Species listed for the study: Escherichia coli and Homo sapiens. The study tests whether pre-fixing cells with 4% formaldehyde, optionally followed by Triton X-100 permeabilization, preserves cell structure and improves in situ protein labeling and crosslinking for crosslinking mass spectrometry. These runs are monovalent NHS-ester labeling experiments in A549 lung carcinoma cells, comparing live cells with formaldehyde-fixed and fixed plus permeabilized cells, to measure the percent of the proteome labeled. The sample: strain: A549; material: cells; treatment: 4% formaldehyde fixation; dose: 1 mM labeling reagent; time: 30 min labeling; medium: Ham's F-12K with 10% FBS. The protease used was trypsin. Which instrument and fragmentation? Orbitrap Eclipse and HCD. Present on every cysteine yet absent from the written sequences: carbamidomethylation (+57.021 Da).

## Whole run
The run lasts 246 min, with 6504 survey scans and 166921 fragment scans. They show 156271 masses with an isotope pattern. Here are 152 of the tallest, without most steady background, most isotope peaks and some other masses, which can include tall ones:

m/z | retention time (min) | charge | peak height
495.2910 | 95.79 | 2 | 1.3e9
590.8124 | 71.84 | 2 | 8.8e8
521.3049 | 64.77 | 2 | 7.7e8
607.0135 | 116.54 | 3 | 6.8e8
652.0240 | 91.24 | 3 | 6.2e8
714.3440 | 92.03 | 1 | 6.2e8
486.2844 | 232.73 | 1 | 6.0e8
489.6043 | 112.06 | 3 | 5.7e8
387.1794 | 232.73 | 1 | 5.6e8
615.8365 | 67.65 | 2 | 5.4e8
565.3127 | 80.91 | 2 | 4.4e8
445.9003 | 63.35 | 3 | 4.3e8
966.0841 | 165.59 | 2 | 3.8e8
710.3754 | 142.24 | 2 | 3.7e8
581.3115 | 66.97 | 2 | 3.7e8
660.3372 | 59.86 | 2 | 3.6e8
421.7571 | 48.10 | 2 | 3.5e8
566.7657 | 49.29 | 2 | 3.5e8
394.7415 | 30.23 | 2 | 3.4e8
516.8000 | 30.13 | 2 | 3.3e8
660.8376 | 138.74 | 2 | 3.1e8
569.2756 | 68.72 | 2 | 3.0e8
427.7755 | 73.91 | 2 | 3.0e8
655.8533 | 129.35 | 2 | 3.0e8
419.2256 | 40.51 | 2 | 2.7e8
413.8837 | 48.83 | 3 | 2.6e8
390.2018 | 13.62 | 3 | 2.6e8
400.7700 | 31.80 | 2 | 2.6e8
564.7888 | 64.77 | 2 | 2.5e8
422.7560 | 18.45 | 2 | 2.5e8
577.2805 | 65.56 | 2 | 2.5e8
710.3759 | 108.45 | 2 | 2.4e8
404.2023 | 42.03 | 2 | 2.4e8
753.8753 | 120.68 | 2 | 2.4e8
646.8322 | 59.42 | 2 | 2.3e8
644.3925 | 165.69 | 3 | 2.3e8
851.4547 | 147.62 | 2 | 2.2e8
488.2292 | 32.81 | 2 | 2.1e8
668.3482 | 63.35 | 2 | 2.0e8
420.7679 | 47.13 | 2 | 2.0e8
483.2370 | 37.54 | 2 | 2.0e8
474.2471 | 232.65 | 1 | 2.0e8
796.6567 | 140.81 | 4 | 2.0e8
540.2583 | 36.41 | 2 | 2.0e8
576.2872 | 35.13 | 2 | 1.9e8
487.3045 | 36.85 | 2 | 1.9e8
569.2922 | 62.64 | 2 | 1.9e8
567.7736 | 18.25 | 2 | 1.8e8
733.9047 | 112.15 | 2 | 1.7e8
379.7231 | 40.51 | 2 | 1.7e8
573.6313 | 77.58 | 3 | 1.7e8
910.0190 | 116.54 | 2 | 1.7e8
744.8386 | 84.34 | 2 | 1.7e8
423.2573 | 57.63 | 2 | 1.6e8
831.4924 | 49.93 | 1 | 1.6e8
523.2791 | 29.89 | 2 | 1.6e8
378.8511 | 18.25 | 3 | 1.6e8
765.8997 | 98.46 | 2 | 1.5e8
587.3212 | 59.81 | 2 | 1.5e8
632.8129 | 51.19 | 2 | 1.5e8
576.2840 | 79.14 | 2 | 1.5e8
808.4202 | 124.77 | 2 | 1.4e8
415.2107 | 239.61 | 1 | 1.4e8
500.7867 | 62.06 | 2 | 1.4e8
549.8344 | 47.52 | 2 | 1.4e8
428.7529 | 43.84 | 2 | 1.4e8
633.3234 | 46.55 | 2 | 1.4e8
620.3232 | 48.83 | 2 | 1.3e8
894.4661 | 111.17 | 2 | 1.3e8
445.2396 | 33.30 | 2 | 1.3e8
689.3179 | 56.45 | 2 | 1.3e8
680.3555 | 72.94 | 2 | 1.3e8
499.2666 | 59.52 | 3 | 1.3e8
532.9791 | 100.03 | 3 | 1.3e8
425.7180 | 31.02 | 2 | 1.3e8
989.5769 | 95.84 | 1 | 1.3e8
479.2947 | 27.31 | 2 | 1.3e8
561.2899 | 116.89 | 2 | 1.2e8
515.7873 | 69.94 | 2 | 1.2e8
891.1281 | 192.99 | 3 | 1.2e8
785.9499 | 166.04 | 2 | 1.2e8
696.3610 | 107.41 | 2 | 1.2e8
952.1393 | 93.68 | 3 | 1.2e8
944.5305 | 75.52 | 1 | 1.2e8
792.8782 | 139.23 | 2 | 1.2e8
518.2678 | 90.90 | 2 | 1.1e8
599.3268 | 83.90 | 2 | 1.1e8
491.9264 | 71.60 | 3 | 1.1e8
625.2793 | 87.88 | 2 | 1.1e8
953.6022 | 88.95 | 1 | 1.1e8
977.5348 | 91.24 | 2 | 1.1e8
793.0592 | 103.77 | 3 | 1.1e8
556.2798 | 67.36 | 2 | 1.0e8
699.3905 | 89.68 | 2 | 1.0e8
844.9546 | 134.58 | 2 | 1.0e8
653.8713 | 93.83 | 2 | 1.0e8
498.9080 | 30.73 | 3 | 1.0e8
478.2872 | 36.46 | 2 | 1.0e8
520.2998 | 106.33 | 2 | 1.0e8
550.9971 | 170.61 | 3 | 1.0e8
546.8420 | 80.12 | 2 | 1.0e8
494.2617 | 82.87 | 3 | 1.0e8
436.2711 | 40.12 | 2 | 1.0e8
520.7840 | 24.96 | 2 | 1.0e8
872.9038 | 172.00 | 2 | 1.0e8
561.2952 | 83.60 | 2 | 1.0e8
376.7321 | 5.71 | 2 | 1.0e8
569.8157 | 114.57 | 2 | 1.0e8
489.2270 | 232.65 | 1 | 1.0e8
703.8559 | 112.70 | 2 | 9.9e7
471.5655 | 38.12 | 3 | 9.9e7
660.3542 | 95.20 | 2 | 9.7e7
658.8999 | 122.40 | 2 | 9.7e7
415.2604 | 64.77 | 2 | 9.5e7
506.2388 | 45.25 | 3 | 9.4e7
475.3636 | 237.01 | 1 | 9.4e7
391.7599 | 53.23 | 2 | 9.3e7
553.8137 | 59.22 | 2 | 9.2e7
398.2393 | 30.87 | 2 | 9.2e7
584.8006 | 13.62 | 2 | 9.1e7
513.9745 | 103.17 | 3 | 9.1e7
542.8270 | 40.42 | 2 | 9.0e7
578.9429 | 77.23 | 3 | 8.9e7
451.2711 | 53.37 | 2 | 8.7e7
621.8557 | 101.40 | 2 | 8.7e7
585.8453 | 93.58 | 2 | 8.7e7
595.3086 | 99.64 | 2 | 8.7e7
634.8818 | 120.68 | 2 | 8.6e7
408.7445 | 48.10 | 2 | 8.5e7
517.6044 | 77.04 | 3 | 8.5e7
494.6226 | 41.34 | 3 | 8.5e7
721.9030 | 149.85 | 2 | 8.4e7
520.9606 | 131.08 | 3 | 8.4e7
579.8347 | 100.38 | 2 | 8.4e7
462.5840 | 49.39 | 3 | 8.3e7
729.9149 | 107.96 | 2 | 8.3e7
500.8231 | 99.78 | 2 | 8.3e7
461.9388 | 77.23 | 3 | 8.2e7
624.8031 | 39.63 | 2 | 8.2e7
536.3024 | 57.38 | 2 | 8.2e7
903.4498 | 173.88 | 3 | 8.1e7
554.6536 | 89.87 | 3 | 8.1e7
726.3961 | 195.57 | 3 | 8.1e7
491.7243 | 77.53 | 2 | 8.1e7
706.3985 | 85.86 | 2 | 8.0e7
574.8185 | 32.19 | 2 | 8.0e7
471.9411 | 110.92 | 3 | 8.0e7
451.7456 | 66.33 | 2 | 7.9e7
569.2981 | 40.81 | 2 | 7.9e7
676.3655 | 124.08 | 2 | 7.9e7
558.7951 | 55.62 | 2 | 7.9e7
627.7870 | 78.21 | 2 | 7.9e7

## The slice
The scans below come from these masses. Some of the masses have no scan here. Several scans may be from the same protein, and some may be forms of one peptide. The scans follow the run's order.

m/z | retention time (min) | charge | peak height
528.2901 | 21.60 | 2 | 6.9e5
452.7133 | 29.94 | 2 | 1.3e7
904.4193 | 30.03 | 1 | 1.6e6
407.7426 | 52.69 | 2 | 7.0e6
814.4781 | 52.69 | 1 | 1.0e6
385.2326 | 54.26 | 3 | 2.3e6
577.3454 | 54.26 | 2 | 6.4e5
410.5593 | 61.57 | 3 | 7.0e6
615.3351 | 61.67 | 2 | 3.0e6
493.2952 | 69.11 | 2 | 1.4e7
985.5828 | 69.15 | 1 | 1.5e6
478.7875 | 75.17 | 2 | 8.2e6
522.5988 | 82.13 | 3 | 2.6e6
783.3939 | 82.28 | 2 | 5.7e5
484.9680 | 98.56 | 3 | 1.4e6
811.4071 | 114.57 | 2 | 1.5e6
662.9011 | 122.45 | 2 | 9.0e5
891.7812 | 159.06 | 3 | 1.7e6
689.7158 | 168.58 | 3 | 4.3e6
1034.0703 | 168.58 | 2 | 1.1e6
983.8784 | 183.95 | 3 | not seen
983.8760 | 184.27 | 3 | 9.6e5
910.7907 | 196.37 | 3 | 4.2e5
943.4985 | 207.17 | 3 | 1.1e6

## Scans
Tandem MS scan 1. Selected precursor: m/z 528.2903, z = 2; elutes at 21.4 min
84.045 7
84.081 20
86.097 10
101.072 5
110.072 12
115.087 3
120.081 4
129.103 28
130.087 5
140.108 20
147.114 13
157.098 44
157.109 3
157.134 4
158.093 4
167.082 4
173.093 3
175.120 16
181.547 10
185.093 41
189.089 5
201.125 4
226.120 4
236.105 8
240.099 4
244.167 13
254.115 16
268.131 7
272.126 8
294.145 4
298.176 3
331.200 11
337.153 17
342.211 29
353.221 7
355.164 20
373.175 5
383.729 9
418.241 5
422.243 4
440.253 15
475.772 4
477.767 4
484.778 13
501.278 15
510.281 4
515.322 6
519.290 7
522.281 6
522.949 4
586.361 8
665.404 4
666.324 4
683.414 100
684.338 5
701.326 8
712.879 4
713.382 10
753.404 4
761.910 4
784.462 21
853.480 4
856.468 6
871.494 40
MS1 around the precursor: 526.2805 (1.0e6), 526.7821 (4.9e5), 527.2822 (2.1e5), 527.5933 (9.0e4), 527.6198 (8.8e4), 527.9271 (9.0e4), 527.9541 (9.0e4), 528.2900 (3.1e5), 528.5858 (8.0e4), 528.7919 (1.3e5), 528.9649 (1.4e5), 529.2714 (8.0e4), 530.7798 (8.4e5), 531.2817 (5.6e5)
Rank 1: SPSTPAK[Propionyl]SPK (high, 90%)
Source protein: Myb-binding protein 1A (MYBBP1A, Q9BQG0)
Fragment ions:
84.08	immonium K-NH3
129.10	y1-H2O
130.09	y1-NH3
147.11	y1
157.10	a2
167.08	b2-H2O
185.09	b2
189.09	ST internal
244.17	y2
254.12	b3-H2O
272.13	b3
331.20	y3
342.21	y6²⁺
353.22	PAK[Propionyl] internal
355.16	b4-H2O
373.18	b4
383.73	y7-H2O²⁺
440.25	PAK[Propionyl]S internal
475.77	y9-H2O²⁺
484.78	y9²⁺
515.32	y4
519.29	parent-H2O²⁺
586.36	y5
665.40	y6-H2O
683.41	y6
784.46	y7
853.48	y8-H2O
871.49	y8

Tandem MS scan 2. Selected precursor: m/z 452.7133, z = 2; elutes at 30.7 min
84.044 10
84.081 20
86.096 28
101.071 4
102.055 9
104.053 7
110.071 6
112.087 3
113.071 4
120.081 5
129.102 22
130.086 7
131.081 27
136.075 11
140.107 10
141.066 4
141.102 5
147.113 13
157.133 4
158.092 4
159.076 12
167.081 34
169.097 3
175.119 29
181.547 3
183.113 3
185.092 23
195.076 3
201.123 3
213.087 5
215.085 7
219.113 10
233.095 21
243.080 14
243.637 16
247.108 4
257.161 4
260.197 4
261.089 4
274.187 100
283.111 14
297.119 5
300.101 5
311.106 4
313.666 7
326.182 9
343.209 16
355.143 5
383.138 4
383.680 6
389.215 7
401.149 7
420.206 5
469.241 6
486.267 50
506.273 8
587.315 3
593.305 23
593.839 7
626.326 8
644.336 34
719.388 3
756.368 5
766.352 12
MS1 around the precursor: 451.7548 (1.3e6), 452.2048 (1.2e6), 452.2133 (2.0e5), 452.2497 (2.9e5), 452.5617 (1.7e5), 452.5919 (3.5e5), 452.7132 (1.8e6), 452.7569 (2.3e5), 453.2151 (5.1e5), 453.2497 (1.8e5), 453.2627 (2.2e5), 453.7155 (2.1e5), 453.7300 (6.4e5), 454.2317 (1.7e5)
Rank 1: EMGTPDVR (very high, 99%)
Source protein: Large ribosomal subunit protein eL31 (RPL31, P62899)
Fragment ions:
84.04	immonium E-H2O
102.06	a1
104.05	immonium M
112.09	immonium R-NH3
131.08	GT-CO internal
141.07	GT-H2O internal
158.09	y1-NH3
159.08	GT internal
175.12	y1
185.09	PD-CO internal
213.09	PD internal
233.10	a2
243.08	b2-H2O
243.64	y4²⁺
257.16	y2-NH3
261.09	b2
274.19	y2
300.10	b3-H2O
313.67	y6-H2O²⁺
389.22	y3
401.15	b4-H2O
469.24	y4-NH3
486.27	y4
587.32	y5
626.33	y6-H2O
644.34	y6
Probably co-isolated: M[Oxidation]YSYPAR (2+), giving b2 311.11, y3 343.21, y4 506.27, y5 593.31, y6 756.37

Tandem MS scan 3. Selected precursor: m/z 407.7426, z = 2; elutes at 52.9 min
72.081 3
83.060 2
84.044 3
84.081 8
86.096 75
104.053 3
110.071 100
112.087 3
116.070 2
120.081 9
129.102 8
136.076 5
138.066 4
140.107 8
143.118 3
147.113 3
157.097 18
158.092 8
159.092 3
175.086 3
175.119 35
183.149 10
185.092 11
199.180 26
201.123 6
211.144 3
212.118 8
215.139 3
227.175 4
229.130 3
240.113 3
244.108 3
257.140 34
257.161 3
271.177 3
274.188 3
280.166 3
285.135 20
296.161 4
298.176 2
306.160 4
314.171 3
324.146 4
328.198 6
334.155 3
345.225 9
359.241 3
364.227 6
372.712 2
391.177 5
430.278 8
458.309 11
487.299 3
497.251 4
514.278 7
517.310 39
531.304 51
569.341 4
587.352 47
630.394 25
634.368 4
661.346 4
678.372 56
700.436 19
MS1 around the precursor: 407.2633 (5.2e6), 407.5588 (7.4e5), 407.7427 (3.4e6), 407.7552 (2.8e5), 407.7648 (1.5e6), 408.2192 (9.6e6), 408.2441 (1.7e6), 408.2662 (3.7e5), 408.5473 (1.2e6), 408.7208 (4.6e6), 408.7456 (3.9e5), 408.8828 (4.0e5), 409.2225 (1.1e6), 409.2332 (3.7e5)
Rank 1: SPLSALAR (very high, 99%)
Source protein: Myb-binding protein 1A (MYBBP1A, Q9BQG0)
Fragment ions:
86.10	immonium L/I
112.09	immonium R-NH3
157.10	a2
158.09	y1-NH3
175.12	y1
185.09	b2
229.13	y2-NH3
280.17	b3-H2O
298.18	b3
359.24	y3
364.23	y7²⁺
430.28	y4
517.31	y5
630.39	y6

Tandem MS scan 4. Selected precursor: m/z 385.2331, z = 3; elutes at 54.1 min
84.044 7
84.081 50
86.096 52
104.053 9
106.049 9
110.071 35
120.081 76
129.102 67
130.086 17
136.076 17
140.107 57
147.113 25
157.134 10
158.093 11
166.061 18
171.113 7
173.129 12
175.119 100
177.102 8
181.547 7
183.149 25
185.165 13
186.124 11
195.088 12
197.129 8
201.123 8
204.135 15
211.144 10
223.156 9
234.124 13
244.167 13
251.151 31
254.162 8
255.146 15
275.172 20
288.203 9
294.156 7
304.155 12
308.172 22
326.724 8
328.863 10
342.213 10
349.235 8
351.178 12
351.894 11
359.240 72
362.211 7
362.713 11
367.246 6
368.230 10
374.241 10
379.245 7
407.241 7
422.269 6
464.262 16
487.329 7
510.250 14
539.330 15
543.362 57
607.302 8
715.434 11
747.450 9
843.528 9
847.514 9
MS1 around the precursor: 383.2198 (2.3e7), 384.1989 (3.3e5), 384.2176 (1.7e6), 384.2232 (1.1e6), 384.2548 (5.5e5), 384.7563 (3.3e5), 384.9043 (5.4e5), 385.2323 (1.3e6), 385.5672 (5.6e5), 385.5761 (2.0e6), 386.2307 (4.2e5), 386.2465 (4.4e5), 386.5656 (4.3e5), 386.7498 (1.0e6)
Rank 1: IHGVGFK[Propionyl]K[Propionyl]R (high, 90%)
Source protein: Large ribosomal subunit protein eL31 (RPL31, P62899)
Fragment ions:
86.10	immonium L/I
110.07	immonium H
120.08	immonium F
158.09	y1-NH3
175.12	y1
195.09	HG internal
223.16	a2
251.15	b2
294.16	HGV internal
308.17	b3
342.21	y2-NH3
351.18	HGVG internal
359.24	y2
379.25	a4
407.24	b4
464.26	b5
543.36	y3
747.45	y5

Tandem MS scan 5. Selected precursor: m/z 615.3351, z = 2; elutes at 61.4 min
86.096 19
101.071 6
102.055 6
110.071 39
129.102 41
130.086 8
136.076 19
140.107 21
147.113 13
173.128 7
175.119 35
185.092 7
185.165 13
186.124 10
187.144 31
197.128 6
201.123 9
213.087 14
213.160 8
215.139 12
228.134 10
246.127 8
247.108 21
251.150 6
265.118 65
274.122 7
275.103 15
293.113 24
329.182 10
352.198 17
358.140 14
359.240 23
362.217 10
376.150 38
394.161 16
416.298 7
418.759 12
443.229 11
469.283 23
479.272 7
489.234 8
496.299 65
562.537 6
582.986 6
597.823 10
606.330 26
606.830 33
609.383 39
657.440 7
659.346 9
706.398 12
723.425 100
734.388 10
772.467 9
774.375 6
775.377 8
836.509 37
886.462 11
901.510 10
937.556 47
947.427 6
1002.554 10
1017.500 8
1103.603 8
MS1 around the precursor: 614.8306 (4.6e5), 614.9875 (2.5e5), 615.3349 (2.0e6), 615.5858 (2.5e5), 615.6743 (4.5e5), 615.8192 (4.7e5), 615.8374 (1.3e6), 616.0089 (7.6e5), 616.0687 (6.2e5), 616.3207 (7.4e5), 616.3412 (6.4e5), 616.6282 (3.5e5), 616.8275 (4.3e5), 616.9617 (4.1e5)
Rank 1: EYTINIHK[Propionyl]R (high, 90%)
Source protein: Large ribosomal subunit protein eL31 (RPL31, P62899)
Fragment ions:
86.10	immonium L/I
102.06	a1
110.07	immonium H
136.08	immonium Y
175.12	y1
187.14	TI-CO internal
197.13	TI-H2O internal
215.14	TI internal
228.13	IN internal
251.15	IH internal
265.12	a2
275.10	b2-H2O
293.11	b2
329.18	TIN internal
359.24	y2
362.22	y5²⁺
376.15	b3-H2O
394.16	b3
418.76	y6²⁺
469.28	y7²⁺
479.27	y3-NH3
489.23	b4-H2O
496.30	y3
606.33	parent-H2O²⁺
606.83	parent-H2O²⁺ isotope
609.38	y4
706.40	y5-NH3
723.43	y5
836.51	y6
937.56	y7

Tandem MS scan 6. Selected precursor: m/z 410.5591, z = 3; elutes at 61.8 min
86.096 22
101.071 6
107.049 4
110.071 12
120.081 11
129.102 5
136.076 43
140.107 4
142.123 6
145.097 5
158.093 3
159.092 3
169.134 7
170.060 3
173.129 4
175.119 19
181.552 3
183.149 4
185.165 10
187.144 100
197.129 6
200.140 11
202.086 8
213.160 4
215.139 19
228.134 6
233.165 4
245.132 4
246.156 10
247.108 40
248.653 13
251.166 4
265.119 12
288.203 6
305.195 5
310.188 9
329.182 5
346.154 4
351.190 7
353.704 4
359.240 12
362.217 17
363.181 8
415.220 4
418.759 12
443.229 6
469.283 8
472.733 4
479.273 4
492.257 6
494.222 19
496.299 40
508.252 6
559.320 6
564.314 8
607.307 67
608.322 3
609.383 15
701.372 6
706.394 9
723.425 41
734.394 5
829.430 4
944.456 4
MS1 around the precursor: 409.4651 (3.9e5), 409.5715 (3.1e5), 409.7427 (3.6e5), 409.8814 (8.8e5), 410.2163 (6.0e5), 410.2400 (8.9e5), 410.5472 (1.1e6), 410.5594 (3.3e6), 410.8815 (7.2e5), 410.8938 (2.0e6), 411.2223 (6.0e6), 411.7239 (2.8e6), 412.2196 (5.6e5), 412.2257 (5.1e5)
Same neutral mass as scan 5, at another charge and at about the same time. Shared peaks include scan 5's y1, y2, y3, y4, y5, y5²⁺, y6²⁺ and y7²⁺.
Rank 1: EYTINIHK[Propionyl]R (high, 90%)
Source protein: Large ribosomal subunit protein eL31 (RPL31, P62899)
Fragment ions:
86.10	immonium L/I
110.07	immonium H
136.08	immonium Y
158.09	y1-NH3
175.12	y1
248.65	y3²⁺
265.12	a2
305.20	y4²⁺
329.18	TIN internal
353.70	y5-NH3²⁺
359.24	y2
362.22	y5²⁺
418.76	y6²⁺
469.28	y7²⁺
479.27	y3-NH3
496.30	y3
609.38	y4
706.39	y5-NH3
723.43	y5

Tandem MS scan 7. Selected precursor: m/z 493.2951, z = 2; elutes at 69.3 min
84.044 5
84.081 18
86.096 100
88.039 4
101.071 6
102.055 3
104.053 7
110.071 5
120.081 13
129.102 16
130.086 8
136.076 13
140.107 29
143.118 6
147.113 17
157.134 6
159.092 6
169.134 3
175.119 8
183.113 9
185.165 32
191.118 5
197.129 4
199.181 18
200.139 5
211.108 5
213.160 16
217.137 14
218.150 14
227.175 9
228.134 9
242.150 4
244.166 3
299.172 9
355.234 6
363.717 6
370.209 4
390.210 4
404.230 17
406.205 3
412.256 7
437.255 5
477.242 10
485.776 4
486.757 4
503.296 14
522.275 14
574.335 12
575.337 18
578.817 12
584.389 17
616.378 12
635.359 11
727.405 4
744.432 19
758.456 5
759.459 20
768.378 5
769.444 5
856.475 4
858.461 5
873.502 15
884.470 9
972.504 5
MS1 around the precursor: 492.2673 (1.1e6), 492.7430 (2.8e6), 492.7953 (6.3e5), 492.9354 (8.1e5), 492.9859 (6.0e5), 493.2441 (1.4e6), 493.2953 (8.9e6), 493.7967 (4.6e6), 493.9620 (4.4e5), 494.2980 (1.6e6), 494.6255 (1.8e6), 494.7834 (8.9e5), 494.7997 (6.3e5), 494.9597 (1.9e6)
Rank 1: LNK[Propionyl]AVWAK (high, 90%)
Source protein: Large ribosomal subunit protein eL31 (RPL31, P62899)
Fragment ions:
84.08	immonium K-NH3
86.10	immonium L/I
129.10	y1-H2O
130.09	y1-NH3
147.11	y1
159.09	immonium W
200.14	a2
211.11	b2-NH3
218.15	y2
228.13	b2
242.15	b4²⁺
355.23	K[Propionyl]AV internal
370.21	NK[Propionyl]A internal
404.23	y3
412.26	b3
503.30	y4
574.34	y5
758.46	y6

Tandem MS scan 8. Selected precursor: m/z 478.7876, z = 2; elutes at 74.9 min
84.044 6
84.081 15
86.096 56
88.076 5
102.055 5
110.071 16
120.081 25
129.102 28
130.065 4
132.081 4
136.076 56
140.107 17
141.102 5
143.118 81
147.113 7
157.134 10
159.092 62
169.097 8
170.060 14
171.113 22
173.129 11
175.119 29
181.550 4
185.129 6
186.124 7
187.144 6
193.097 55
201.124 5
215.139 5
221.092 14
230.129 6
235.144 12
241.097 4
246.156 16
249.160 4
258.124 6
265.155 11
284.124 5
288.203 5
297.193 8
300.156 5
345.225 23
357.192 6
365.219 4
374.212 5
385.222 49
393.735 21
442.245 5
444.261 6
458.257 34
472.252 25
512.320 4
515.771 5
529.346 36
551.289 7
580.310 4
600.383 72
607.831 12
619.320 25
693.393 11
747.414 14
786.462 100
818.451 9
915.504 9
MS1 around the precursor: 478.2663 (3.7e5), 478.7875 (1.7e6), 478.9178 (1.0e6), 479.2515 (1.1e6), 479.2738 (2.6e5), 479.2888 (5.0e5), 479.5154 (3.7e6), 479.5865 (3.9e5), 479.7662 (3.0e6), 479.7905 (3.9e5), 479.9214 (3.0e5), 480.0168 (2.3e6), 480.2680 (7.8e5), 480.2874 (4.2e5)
Rank 1: AVWAK[Propionyl]GIR (high, 90%)
Source protein: Large ribosomal subunit protein eL31 (RPL31, P62899)
Fragment ions:
86.10	immonium L/I
143.12	a2
159.09	immonium W
171.11	b2
175.12	y1
230.13	WA-CO internal
258.12	WA internal
288.20	y2
345.23	y3
357.19	b3
385.22	y6-NH3²⁺
393.74	y6²⁺
442.25	WAK[Propionyl] internal
512.32	y4-NH3
529.35	y4
600.38	y5
786.46	y6

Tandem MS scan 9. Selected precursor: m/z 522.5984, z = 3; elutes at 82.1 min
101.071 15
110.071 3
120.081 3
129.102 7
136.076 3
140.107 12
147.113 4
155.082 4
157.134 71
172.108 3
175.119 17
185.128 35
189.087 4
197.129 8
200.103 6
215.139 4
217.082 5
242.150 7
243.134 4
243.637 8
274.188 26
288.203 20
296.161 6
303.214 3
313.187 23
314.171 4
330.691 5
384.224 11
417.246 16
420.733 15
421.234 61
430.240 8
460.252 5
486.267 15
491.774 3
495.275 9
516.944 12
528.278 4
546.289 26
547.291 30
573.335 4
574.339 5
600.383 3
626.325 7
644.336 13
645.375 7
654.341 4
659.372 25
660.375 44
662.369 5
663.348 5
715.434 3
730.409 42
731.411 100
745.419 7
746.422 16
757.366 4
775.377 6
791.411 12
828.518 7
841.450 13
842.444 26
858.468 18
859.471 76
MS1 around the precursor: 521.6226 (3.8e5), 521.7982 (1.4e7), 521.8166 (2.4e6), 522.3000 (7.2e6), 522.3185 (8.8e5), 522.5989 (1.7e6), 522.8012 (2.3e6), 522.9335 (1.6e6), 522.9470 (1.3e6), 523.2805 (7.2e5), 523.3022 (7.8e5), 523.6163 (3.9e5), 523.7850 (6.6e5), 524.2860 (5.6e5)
Rank 1: KFAMK[Propionyl]EMGTPDVR (very low, 25%); alternatively K[Propionyl]FAMKEMGTPDVR (very low, 15%); alternatively something else (low, 60%)
Source protein: Large ribosomal subunit protein eL31 (RPL31, P62899), if the peptide is right
Fragment ions under the best match:
120.08	immonium F
175.12	y1
243.64	y4²⁺
274.19	y2
486.27	y4
626.33	y6-H2O
644.34	y6
662.37	b5
757.37	y7-H2O
775.38	y7
791.41	b6

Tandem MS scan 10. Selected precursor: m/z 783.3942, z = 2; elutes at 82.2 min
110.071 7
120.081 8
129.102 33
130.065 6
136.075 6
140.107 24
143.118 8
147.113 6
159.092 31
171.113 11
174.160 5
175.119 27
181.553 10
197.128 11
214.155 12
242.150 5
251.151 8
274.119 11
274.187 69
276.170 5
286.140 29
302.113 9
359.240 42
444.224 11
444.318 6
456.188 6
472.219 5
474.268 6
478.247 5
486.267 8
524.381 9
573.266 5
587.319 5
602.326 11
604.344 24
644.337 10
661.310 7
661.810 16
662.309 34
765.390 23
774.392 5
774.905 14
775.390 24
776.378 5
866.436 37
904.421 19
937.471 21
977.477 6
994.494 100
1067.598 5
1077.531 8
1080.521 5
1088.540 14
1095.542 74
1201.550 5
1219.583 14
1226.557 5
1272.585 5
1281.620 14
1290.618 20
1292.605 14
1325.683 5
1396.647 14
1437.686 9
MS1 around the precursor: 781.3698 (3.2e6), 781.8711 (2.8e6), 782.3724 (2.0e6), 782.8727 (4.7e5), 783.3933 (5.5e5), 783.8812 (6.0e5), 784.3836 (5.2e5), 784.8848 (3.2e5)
Against scan 2, the neutral mass is about 661.36 Da heavier. Shared peaks include that scan's y1, y2, y4, y5 and y6.
Rank 1: KFAMK[Propionyl]EMGTPDVR (high, 90%)
Source protein: Large ribosomal subunit protein eL31 (RPL31, P62899)
Fragment ions:
120.08	immonium F
175.12	y1
274.19	y2
276.17	b2
478.25	b4
486.27	y4
587.32	y5
644.34	y6
774.39	parent-H2O²⁺
904.42	y8
1080.52	b9
1088.54	y9
1219.58	y10
1290.62	y11
1292.61	b11
1437.69	y12

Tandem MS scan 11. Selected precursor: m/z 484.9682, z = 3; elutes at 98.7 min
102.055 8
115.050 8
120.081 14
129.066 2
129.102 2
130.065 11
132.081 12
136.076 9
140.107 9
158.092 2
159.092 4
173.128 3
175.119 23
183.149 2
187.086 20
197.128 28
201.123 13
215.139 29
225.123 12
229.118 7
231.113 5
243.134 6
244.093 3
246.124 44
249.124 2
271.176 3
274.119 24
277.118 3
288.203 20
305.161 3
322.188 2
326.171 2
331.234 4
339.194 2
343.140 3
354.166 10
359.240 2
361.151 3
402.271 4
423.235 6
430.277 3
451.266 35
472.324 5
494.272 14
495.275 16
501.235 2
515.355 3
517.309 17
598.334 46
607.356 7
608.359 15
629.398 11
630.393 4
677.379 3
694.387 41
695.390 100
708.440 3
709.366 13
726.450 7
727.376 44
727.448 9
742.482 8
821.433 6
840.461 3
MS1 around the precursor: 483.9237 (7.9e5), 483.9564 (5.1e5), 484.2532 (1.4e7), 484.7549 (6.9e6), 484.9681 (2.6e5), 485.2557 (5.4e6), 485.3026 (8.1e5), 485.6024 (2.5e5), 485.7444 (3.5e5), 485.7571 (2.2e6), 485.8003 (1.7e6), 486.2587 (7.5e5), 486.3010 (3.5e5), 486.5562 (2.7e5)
Rank 1: K[Propionyl]GVLGKSPLSALAR (very low, 25%); alternatively KGVLGK[Propionyl]SPLSALAR (very low, 10%); alternatively something else (moderate, 65%)
Source protein: Myb-binding protein 1A (MYBBP1A, Q9BQG0), if the peptide is right
Fragment ions under the best match:
158.09	y1-NH3
175.12	y1
225.12	b2-NH3
359.24	y3
430.28	y4
517.31	y5
630.39	y6
708.44	b7-H2O
726.45	b7
727.45	y7

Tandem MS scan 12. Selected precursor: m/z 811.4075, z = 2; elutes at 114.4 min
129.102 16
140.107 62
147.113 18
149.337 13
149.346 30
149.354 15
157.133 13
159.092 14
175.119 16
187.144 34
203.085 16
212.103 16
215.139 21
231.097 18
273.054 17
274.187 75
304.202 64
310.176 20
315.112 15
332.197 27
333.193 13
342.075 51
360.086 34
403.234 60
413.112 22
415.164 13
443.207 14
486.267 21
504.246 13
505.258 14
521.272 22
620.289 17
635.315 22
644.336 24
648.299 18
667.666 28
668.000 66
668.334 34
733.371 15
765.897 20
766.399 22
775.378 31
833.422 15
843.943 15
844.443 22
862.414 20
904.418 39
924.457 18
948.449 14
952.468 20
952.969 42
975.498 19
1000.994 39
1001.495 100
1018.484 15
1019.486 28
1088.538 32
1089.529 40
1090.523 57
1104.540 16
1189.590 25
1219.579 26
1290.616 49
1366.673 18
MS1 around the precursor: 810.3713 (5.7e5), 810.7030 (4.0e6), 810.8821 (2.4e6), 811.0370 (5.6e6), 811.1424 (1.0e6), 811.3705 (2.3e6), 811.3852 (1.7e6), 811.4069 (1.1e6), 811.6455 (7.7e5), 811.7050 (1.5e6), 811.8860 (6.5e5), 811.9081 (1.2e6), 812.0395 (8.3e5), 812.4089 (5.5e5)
Compared with scan 10, this peptide measures about 56.03 Da heavier. Shared peaks include scan 10's y1, y2, y4, y6, y8, y9, y10 and y11. Moved by the same mass: scan 10's b2 to 332.20.
Rank 1: K[Propionyl]FAMK[Propionyl]EMGTPDVR (high, 90%)
Source protein: Large ribosomal subunit protein eL31 (RPL31, P62899)
Fragment ions:
157.13	a1
175.12	y1
274.19	y2
304.20	a2
332.20	b2
403.23	b3
486.27	y4
644.34	y6
775.38	y7
904.42	y8
1088.54	y9
1219.58	y10
1290.62	y11

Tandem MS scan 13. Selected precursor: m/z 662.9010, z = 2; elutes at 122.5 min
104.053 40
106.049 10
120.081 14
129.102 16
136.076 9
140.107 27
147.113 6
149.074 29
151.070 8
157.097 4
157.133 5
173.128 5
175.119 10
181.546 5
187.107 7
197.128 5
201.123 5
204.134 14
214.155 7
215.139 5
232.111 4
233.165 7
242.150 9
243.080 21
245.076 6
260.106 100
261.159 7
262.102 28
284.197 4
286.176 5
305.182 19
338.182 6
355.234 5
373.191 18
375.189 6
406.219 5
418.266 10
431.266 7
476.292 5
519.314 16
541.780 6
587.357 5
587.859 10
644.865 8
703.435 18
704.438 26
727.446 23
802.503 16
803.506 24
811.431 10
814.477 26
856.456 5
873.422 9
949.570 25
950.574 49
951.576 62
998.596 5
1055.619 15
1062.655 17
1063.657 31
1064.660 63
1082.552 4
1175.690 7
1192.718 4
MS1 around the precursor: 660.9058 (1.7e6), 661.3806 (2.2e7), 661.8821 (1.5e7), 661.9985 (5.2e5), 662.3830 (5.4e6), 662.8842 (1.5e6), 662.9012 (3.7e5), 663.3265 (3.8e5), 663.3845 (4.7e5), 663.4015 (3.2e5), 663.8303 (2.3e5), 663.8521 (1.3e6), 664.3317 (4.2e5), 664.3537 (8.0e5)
Rank 1: GVLGK[Propionyl]SPLSALAR (low, 40%); alternatively something else (low, 60%)
Source protein: Myb-binding protein 1A (MYBBP1A, Q9BQG0), if the peptide is right
Fragment ions:
129.10	a2
157.10	b2
175.12	y1
519.31	y10-H2O²⁺
727.45	y7
814.48	y8
998.60	y9
1055.62	y10

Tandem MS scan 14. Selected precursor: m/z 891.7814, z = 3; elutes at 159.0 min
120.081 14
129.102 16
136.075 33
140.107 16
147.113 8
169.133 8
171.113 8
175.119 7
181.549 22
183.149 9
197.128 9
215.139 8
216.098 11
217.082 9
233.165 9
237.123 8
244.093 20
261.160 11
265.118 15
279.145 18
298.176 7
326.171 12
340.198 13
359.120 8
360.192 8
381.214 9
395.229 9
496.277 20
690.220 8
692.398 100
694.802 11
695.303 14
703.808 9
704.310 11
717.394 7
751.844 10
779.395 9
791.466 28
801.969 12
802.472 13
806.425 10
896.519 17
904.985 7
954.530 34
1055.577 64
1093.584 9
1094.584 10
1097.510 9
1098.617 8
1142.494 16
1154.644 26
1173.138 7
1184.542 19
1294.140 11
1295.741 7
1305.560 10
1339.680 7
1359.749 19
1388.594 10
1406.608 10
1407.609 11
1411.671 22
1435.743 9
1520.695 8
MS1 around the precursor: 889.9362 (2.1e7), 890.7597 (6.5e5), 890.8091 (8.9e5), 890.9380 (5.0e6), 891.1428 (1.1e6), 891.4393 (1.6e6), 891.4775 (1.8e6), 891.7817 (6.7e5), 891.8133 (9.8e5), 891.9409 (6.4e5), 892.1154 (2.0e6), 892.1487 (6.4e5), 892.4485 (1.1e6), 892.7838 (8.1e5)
Rank 1: NEDEDSPNKLYTLVTYVPVTTFK (very high, 99%)
Source protein: Large ribosomal subunit protein eL31 (RPL31, P62899)
Fragment ions:
120.08	immonium F
129.10	y1-H2O
136.08	immonium Y
147.11	y1
169.13	VP-CO internal
197.13	VP internal
215.14	TL internal
216.10	a2
237.12	YT-CO internal
244.09	b2
265.12	YT internal
298.18	y5²⁺
340.20	PNK internal
359.12	b3
360.19	YVP internal
395.23	y3
496.28	y4
690.22	b6
692.40	y6
694.80	b12-H2O²⁺
695.30	b12-H2O²⁺ isotope
703.81	b12²⁺
704.31	b12²⁺ isotope
717.39	PNKLYT internal
791.47	y7
954.53	y8
1055.58	y9
1093.58	y19²⁺
1142.49	b10
1154.64	y10
1305.56	b11
1388.59	b12-H2O
1406.61	b12
1407.61	b12 isotope

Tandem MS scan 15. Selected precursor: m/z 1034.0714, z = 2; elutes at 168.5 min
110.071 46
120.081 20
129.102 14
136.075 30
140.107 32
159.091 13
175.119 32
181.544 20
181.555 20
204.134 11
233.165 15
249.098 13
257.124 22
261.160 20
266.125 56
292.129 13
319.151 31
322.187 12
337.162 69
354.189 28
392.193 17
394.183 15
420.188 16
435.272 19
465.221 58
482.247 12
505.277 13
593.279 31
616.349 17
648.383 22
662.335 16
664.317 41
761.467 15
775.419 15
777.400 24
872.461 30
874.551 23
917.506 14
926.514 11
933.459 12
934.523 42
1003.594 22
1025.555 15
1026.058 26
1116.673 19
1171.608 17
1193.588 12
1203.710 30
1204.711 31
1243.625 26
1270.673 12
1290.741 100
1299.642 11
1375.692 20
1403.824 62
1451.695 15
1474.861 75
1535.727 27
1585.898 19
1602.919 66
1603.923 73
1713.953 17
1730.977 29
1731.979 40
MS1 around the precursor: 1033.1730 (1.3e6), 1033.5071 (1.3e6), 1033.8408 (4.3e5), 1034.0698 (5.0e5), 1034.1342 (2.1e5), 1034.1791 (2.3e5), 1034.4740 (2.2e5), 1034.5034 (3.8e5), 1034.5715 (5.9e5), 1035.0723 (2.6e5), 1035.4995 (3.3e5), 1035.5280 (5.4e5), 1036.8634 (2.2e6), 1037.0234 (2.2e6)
Rank 1: AQHQQALSSLELLNVLFR (very high, 99%)
Source protein: Myb-binding protein 1A (MYBBP1A, Q9BQG0)
Fragment ions:
110.07	immonium H
120.08	immonium F
175.12	y1
233.17	LF-CO internal
257.12	QQ internal
261.16	LF internal
266.13	QH internal
319.15	b3-H2O
322.19	y2
337.16	b3
394.18	QHQ internal
435.27	y3
465.22	b4
593.28	b5
648.38	y5
664.32	b6
761.47	y6
777.40	b7
874.55	y7
933.46	b9-H2O
934.52	y16²⁺
1003.59	y8
1025.56	parent-NH3²⁺
1026.06	parent-NH3²⁺ isotope
1116.67	y9
1193.59	b11
1203.71	y10
1204.71	y10 isotope
1290.74	y11
1403.82	y12
1474.86	y13
1585.90	y14-NH3
1602.92	y14
1603.92	y14 isotope
1713.95	y15-NH3
1730.98	y15
1731.98	y15 isotope

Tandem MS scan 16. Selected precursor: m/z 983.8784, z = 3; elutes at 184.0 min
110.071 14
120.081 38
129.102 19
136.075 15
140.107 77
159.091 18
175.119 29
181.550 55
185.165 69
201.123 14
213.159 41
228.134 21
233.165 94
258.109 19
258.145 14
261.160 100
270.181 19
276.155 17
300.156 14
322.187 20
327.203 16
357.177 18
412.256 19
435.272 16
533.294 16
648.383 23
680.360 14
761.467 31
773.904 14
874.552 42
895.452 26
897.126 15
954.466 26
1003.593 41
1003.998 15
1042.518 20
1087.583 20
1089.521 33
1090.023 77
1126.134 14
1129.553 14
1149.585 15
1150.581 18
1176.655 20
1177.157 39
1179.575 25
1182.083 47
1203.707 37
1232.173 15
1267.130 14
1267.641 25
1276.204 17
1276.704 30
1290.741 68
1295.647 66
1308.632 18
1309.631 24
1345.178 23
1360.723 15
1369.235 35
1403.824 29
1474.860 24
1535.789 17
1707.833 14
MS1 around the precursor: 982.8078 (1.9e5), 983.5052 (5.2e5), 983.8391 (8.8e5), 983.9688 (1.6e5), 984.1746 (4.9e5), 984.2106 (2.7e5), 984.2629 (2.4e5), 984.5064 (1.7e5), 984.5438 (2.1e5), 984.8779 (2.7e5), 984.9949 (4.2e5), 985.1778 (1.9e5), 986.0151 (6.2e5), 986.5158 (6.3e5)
Relative to scan 15, this peptide measures about 882.49 Da heavier. Shared peaks include that scan's y5, y6, y7, y8, y10, y11, y12 and y13.
Rank 1: VLGEAQTK[Propionyl]AQHQQALSSLELLNVLFR (high, 90%)
Source protein: Myb-binding protein 1A (MYBBP1A, Q9BQG0)
Fragment ions:
110.07	immonium H
120.08	immonium F
175.12	y1
185.17	a2
213.16	b2
258.11	GEA internal
270.18	b3
300.16	LGE internal
322.19	y2
327.20	LNV internal
435.27	y3
648.38	y5
761.47	y6
773.90	b14²⁺
874.55	y7
1003.59	y8
1126.13	y19²⁺
1176.66	y20²⁺
1177.16	y20²⁺ isotope
1203.71	y10
1232.17	y21-NH3²⁺
1276.20	y22²⁺
1276.70	y22²⁺ isotope
1290.74	y11
1360.72	y24-NH3²⁺
1369.24	y24²⁺
1403.82	y12
1474.86	y13

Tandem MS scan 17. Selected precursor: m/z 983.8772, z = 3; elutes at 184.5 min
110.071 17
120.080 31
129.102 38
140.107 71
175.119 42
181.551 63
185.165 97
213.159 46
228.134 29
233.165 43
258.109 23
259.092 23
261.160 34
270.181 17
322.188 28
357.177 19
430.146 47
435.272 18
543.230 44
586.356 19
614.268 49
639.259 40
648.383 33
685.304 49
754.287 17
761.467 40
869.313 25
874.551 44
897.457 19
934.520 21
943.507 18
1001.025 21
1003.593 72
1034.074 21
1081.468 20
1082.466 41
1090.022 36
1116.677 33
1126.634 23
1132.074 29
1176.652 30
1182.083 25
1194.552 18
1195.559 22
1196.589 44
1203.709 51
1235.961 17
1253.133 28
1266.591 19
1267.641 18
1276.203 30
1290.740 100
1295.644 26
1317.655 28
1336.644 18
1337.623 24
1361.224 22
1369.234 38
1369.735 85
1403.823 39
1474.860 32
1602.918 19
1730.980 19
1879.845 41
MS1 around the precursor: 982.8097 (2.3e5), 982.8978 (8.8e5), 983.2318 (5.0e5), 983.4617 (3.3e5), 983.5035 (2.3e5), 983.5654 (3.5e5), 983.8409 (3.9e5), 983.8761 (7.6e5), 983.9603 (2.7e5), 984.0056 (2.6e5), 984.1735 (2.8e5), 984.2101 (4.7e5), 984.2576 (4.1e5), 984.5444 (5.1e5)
Same precursor as scan 16. The peaks in common include scan 16's y8, y10, y11, y12, y13, y20²⁺, y22²⁺ and y24²⁺.
Rank 1: VLGEAQTK[Propionyl]AQHQQALSSLELLNVLFR (high, 90%)
Source protein: Myb-binding protein 1A (MYBBP1A, Q9BQG0)
Fragment ions:
110.07	immonium H
120.08	immonium F
175.12	y1
185.17	a2
213.16	b2
228.13	LN internal
233.17	LF-CO internal
258.11	GEA internal
261.16	LF internal
270.18	b3
322.19	y2
435.27	y3
648.38	y5
761.47	y6
874.55	y7
934.52	y16²⁺
1003.59	y8
1034.07	y18²⁺
1116.68	y9
1176.65	y20²⁺
1203.71	y10
1276.20	y22²⁺
1290.74	y11
1369.23	y24²⁺
1369.74	y24²⁺ isotope
1403.82	y12
1474.86	y13
1602.92	y14
1730.98	y15

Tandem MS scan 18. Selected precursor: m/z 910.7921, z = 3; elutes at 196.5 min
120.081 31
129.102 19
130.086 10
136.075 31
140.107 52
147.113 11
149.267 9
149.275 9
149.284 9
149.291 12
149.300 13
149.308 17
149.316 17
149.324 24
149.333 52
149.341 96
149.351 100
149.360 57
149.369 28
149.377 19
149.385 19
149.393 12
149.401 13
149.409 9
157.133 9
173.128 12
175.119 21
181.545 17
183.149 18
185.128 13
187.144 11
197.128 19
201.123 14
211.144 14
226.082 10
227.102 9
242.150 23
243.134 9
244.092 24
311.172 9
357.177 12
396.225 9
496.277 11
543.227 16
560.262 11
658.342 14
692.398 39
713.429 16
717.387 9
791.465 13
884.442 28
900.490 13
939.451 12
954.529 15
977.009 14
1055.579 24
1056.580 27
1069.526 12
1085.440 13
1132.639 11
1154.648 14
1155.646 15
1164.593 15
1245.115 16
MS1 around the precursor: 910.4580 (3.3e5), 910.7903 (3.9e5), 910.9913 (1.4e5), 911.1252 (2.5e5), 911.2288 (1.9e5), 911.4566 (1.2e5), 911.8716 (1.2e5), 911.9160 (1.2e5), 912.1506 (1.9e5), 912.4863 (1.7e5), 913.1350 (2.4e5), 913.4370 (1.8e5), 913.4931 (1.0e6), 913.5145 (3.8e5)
Rank 1: NEDEDSPNK[Propionyl]LYTLVTYVPVTTFK via the M+1 peak (low, 40%); alternatively something else (low, 60%)
Source protein: Large ribosomal subunit protein eL31 (RPL31, P62899), if the peptide is right
Fragment ions:
120.08	immonium F
129.10	y1-H2O
130.09	y1-NH3
136.08	immonium Y
147.11	y1
226.08	b2-H2O
244.09	b2
396.23	PNK[Propionyl] internal
496.28	y4
543.23	b9²⁺
692.40	y6
791.47	y7
954.53	y8
1055.58	y9
1056.58	y9 isotope
1085.44	b9
1154.65	y10
1155.65	y10 isotope

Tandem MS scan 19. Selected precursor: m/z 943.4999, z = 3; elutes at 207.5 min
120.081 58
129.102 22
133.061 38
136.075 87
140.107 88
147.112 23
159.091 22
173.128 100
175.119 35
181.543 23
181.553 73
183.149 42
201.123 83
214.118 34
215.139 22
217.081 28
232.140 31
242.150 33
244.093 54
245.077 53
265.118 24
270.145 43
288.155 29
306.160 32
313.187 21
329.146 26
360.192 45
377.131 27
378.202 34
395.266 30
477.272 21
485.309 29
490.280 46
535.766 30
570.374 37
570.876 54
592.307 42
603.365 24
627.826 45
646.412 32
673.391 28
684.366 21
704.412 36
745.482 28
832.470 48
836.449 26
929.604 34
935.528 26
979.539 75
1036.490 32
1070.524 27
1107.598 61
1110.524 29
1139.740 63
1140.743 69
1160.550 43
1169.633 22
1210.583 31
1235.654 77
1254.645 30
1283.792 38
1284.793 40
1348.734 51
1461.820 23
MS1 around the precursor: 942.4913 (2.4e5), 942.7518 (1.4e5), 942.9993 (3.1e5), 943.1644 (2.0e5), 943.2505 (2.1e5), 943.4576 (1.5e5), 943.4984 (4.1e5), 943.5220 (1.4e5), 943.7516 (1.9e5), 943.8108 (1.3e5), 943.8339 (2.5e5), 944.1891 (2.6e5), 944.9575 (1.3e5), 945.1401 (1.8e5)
Rank 1: LYTLVTYVPVTTFK[Propionyl]NLQTVNVDEN via the M+1 peak (low, 40%); alternatively something else (low, 60%)
Source protein: Large ribosomal subunit protein eL31 (RPL31, P62899), if the peptide is right
Fragment ions:
120.08	immonium F
133.06	y1
136.08	immonium Y
244.09	y2-H2O
245.08	y2-NH3
360.19	b3-H2O
377.13	y3
378.20	b3
673.39	b6-H2O
836.45	b7-H2O
935.53	b8-H2O

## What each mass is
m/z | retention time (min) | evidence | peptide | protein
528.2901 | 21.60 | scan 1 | SPSTPAK[Propionyl]SPK | MYBBP1A
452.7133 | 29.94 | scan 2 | EMGTPDVR | RPL31
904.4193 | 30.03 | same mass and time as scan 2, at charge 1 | EMGTPDVR | RPL31
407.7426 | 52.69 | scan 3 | SPLSALAR | MYBBP1A
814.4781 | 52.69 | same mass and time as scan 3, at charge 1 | SPLSALAR | MYBBP1A
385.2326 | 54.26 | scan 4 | IHGVGFK[Propionyl]K[Propionyl]R | RPL31
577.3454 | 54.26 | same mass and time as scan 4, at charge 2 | IHGVGFK[Propionyl]K[Propionyl]R | RPL31
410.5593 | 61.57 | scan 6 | EYTINIHK[Propionyl]R | RPL31
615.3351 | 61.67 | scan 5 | EYTINIHK[Propionyl]R | RPL31
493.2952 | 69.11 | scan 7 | LNK[Propionyl]AVWAK | RPL31
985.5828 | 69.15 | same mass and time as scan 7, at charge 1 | LNK[Propionyl]AVWAK | RPL31
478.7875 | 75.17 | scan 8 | AVWAK[Propionyl]GIR | RPL31
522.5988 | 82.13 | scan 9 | KFAMK[Propionyl]EMGTPDVR (only a guess) | RPL31, if the peptide is right
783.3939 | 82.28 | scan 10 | KFAMK[Propionyl]EMGTPDVR | RPL31
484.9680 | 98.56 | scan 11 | K[Propionyl]GVLGKSPLSALAR (only a guess) | MYBBP1A, if the peptide is right
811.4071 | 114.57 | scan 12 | K[Propionyl]FAMK[Propionyl]EMGTPDVR | RPL31
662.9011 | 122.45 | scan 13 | GVLGK[Propionyl]SPLSALAR (only a guess) | MYBBP1A, if the peptide is right
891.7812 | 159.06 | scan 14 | NEDEDSPNKLYTLVTYVPVTTFK | RPL31
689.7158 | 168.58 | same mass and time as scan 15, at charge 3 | AQHQQALSSLELLNVLFR | MYBBP1A
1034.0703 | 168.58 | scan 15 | AQHQQALSSLELLNVLFR | MYBBP1A
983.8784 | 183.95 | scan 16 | VLGEAQTK[Propionyl]AQHQQALSSLELLNVLFR | MYBBP1A
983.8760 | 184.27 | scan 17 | VLGEAQTK[Propionyl]AQHQQALSSLELLNVLFR | MYBBP1A
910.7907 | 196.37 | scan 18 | NEDEDSPNK[Propionyl]LYTLVTYVPVTTFK via the M+1 peak (only a guess) | RPL31, if the peptide is right
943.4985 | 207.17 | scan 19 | LYTLVTYVPVTTFK[Propionyl]NLQTVNVDEN via the M+1 peak (only a guess) | RPL31, if the peptide is right

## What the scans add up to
- Scans 1, 3, 15, 16 and 17: 4 peptides of Myb-binding protein 1A (MYBBP1A, Q9BQG0). These scans cover residues 1069-1094, 1241-1250 and 1290-1297 of its 1328 residues. Scans 11 and 13 may belong here too.
- Scans 2, 4, 5, 6, 7, 8, 10, 12 and 14: 7 peptides of Large ribosomal subunit protein eL31 (RPL31, P62899). These scans cover residues 24-41, 51-63, 68-78 and 93-115 of its 125 residues. Scans 9, 18 and 19 may belong here too.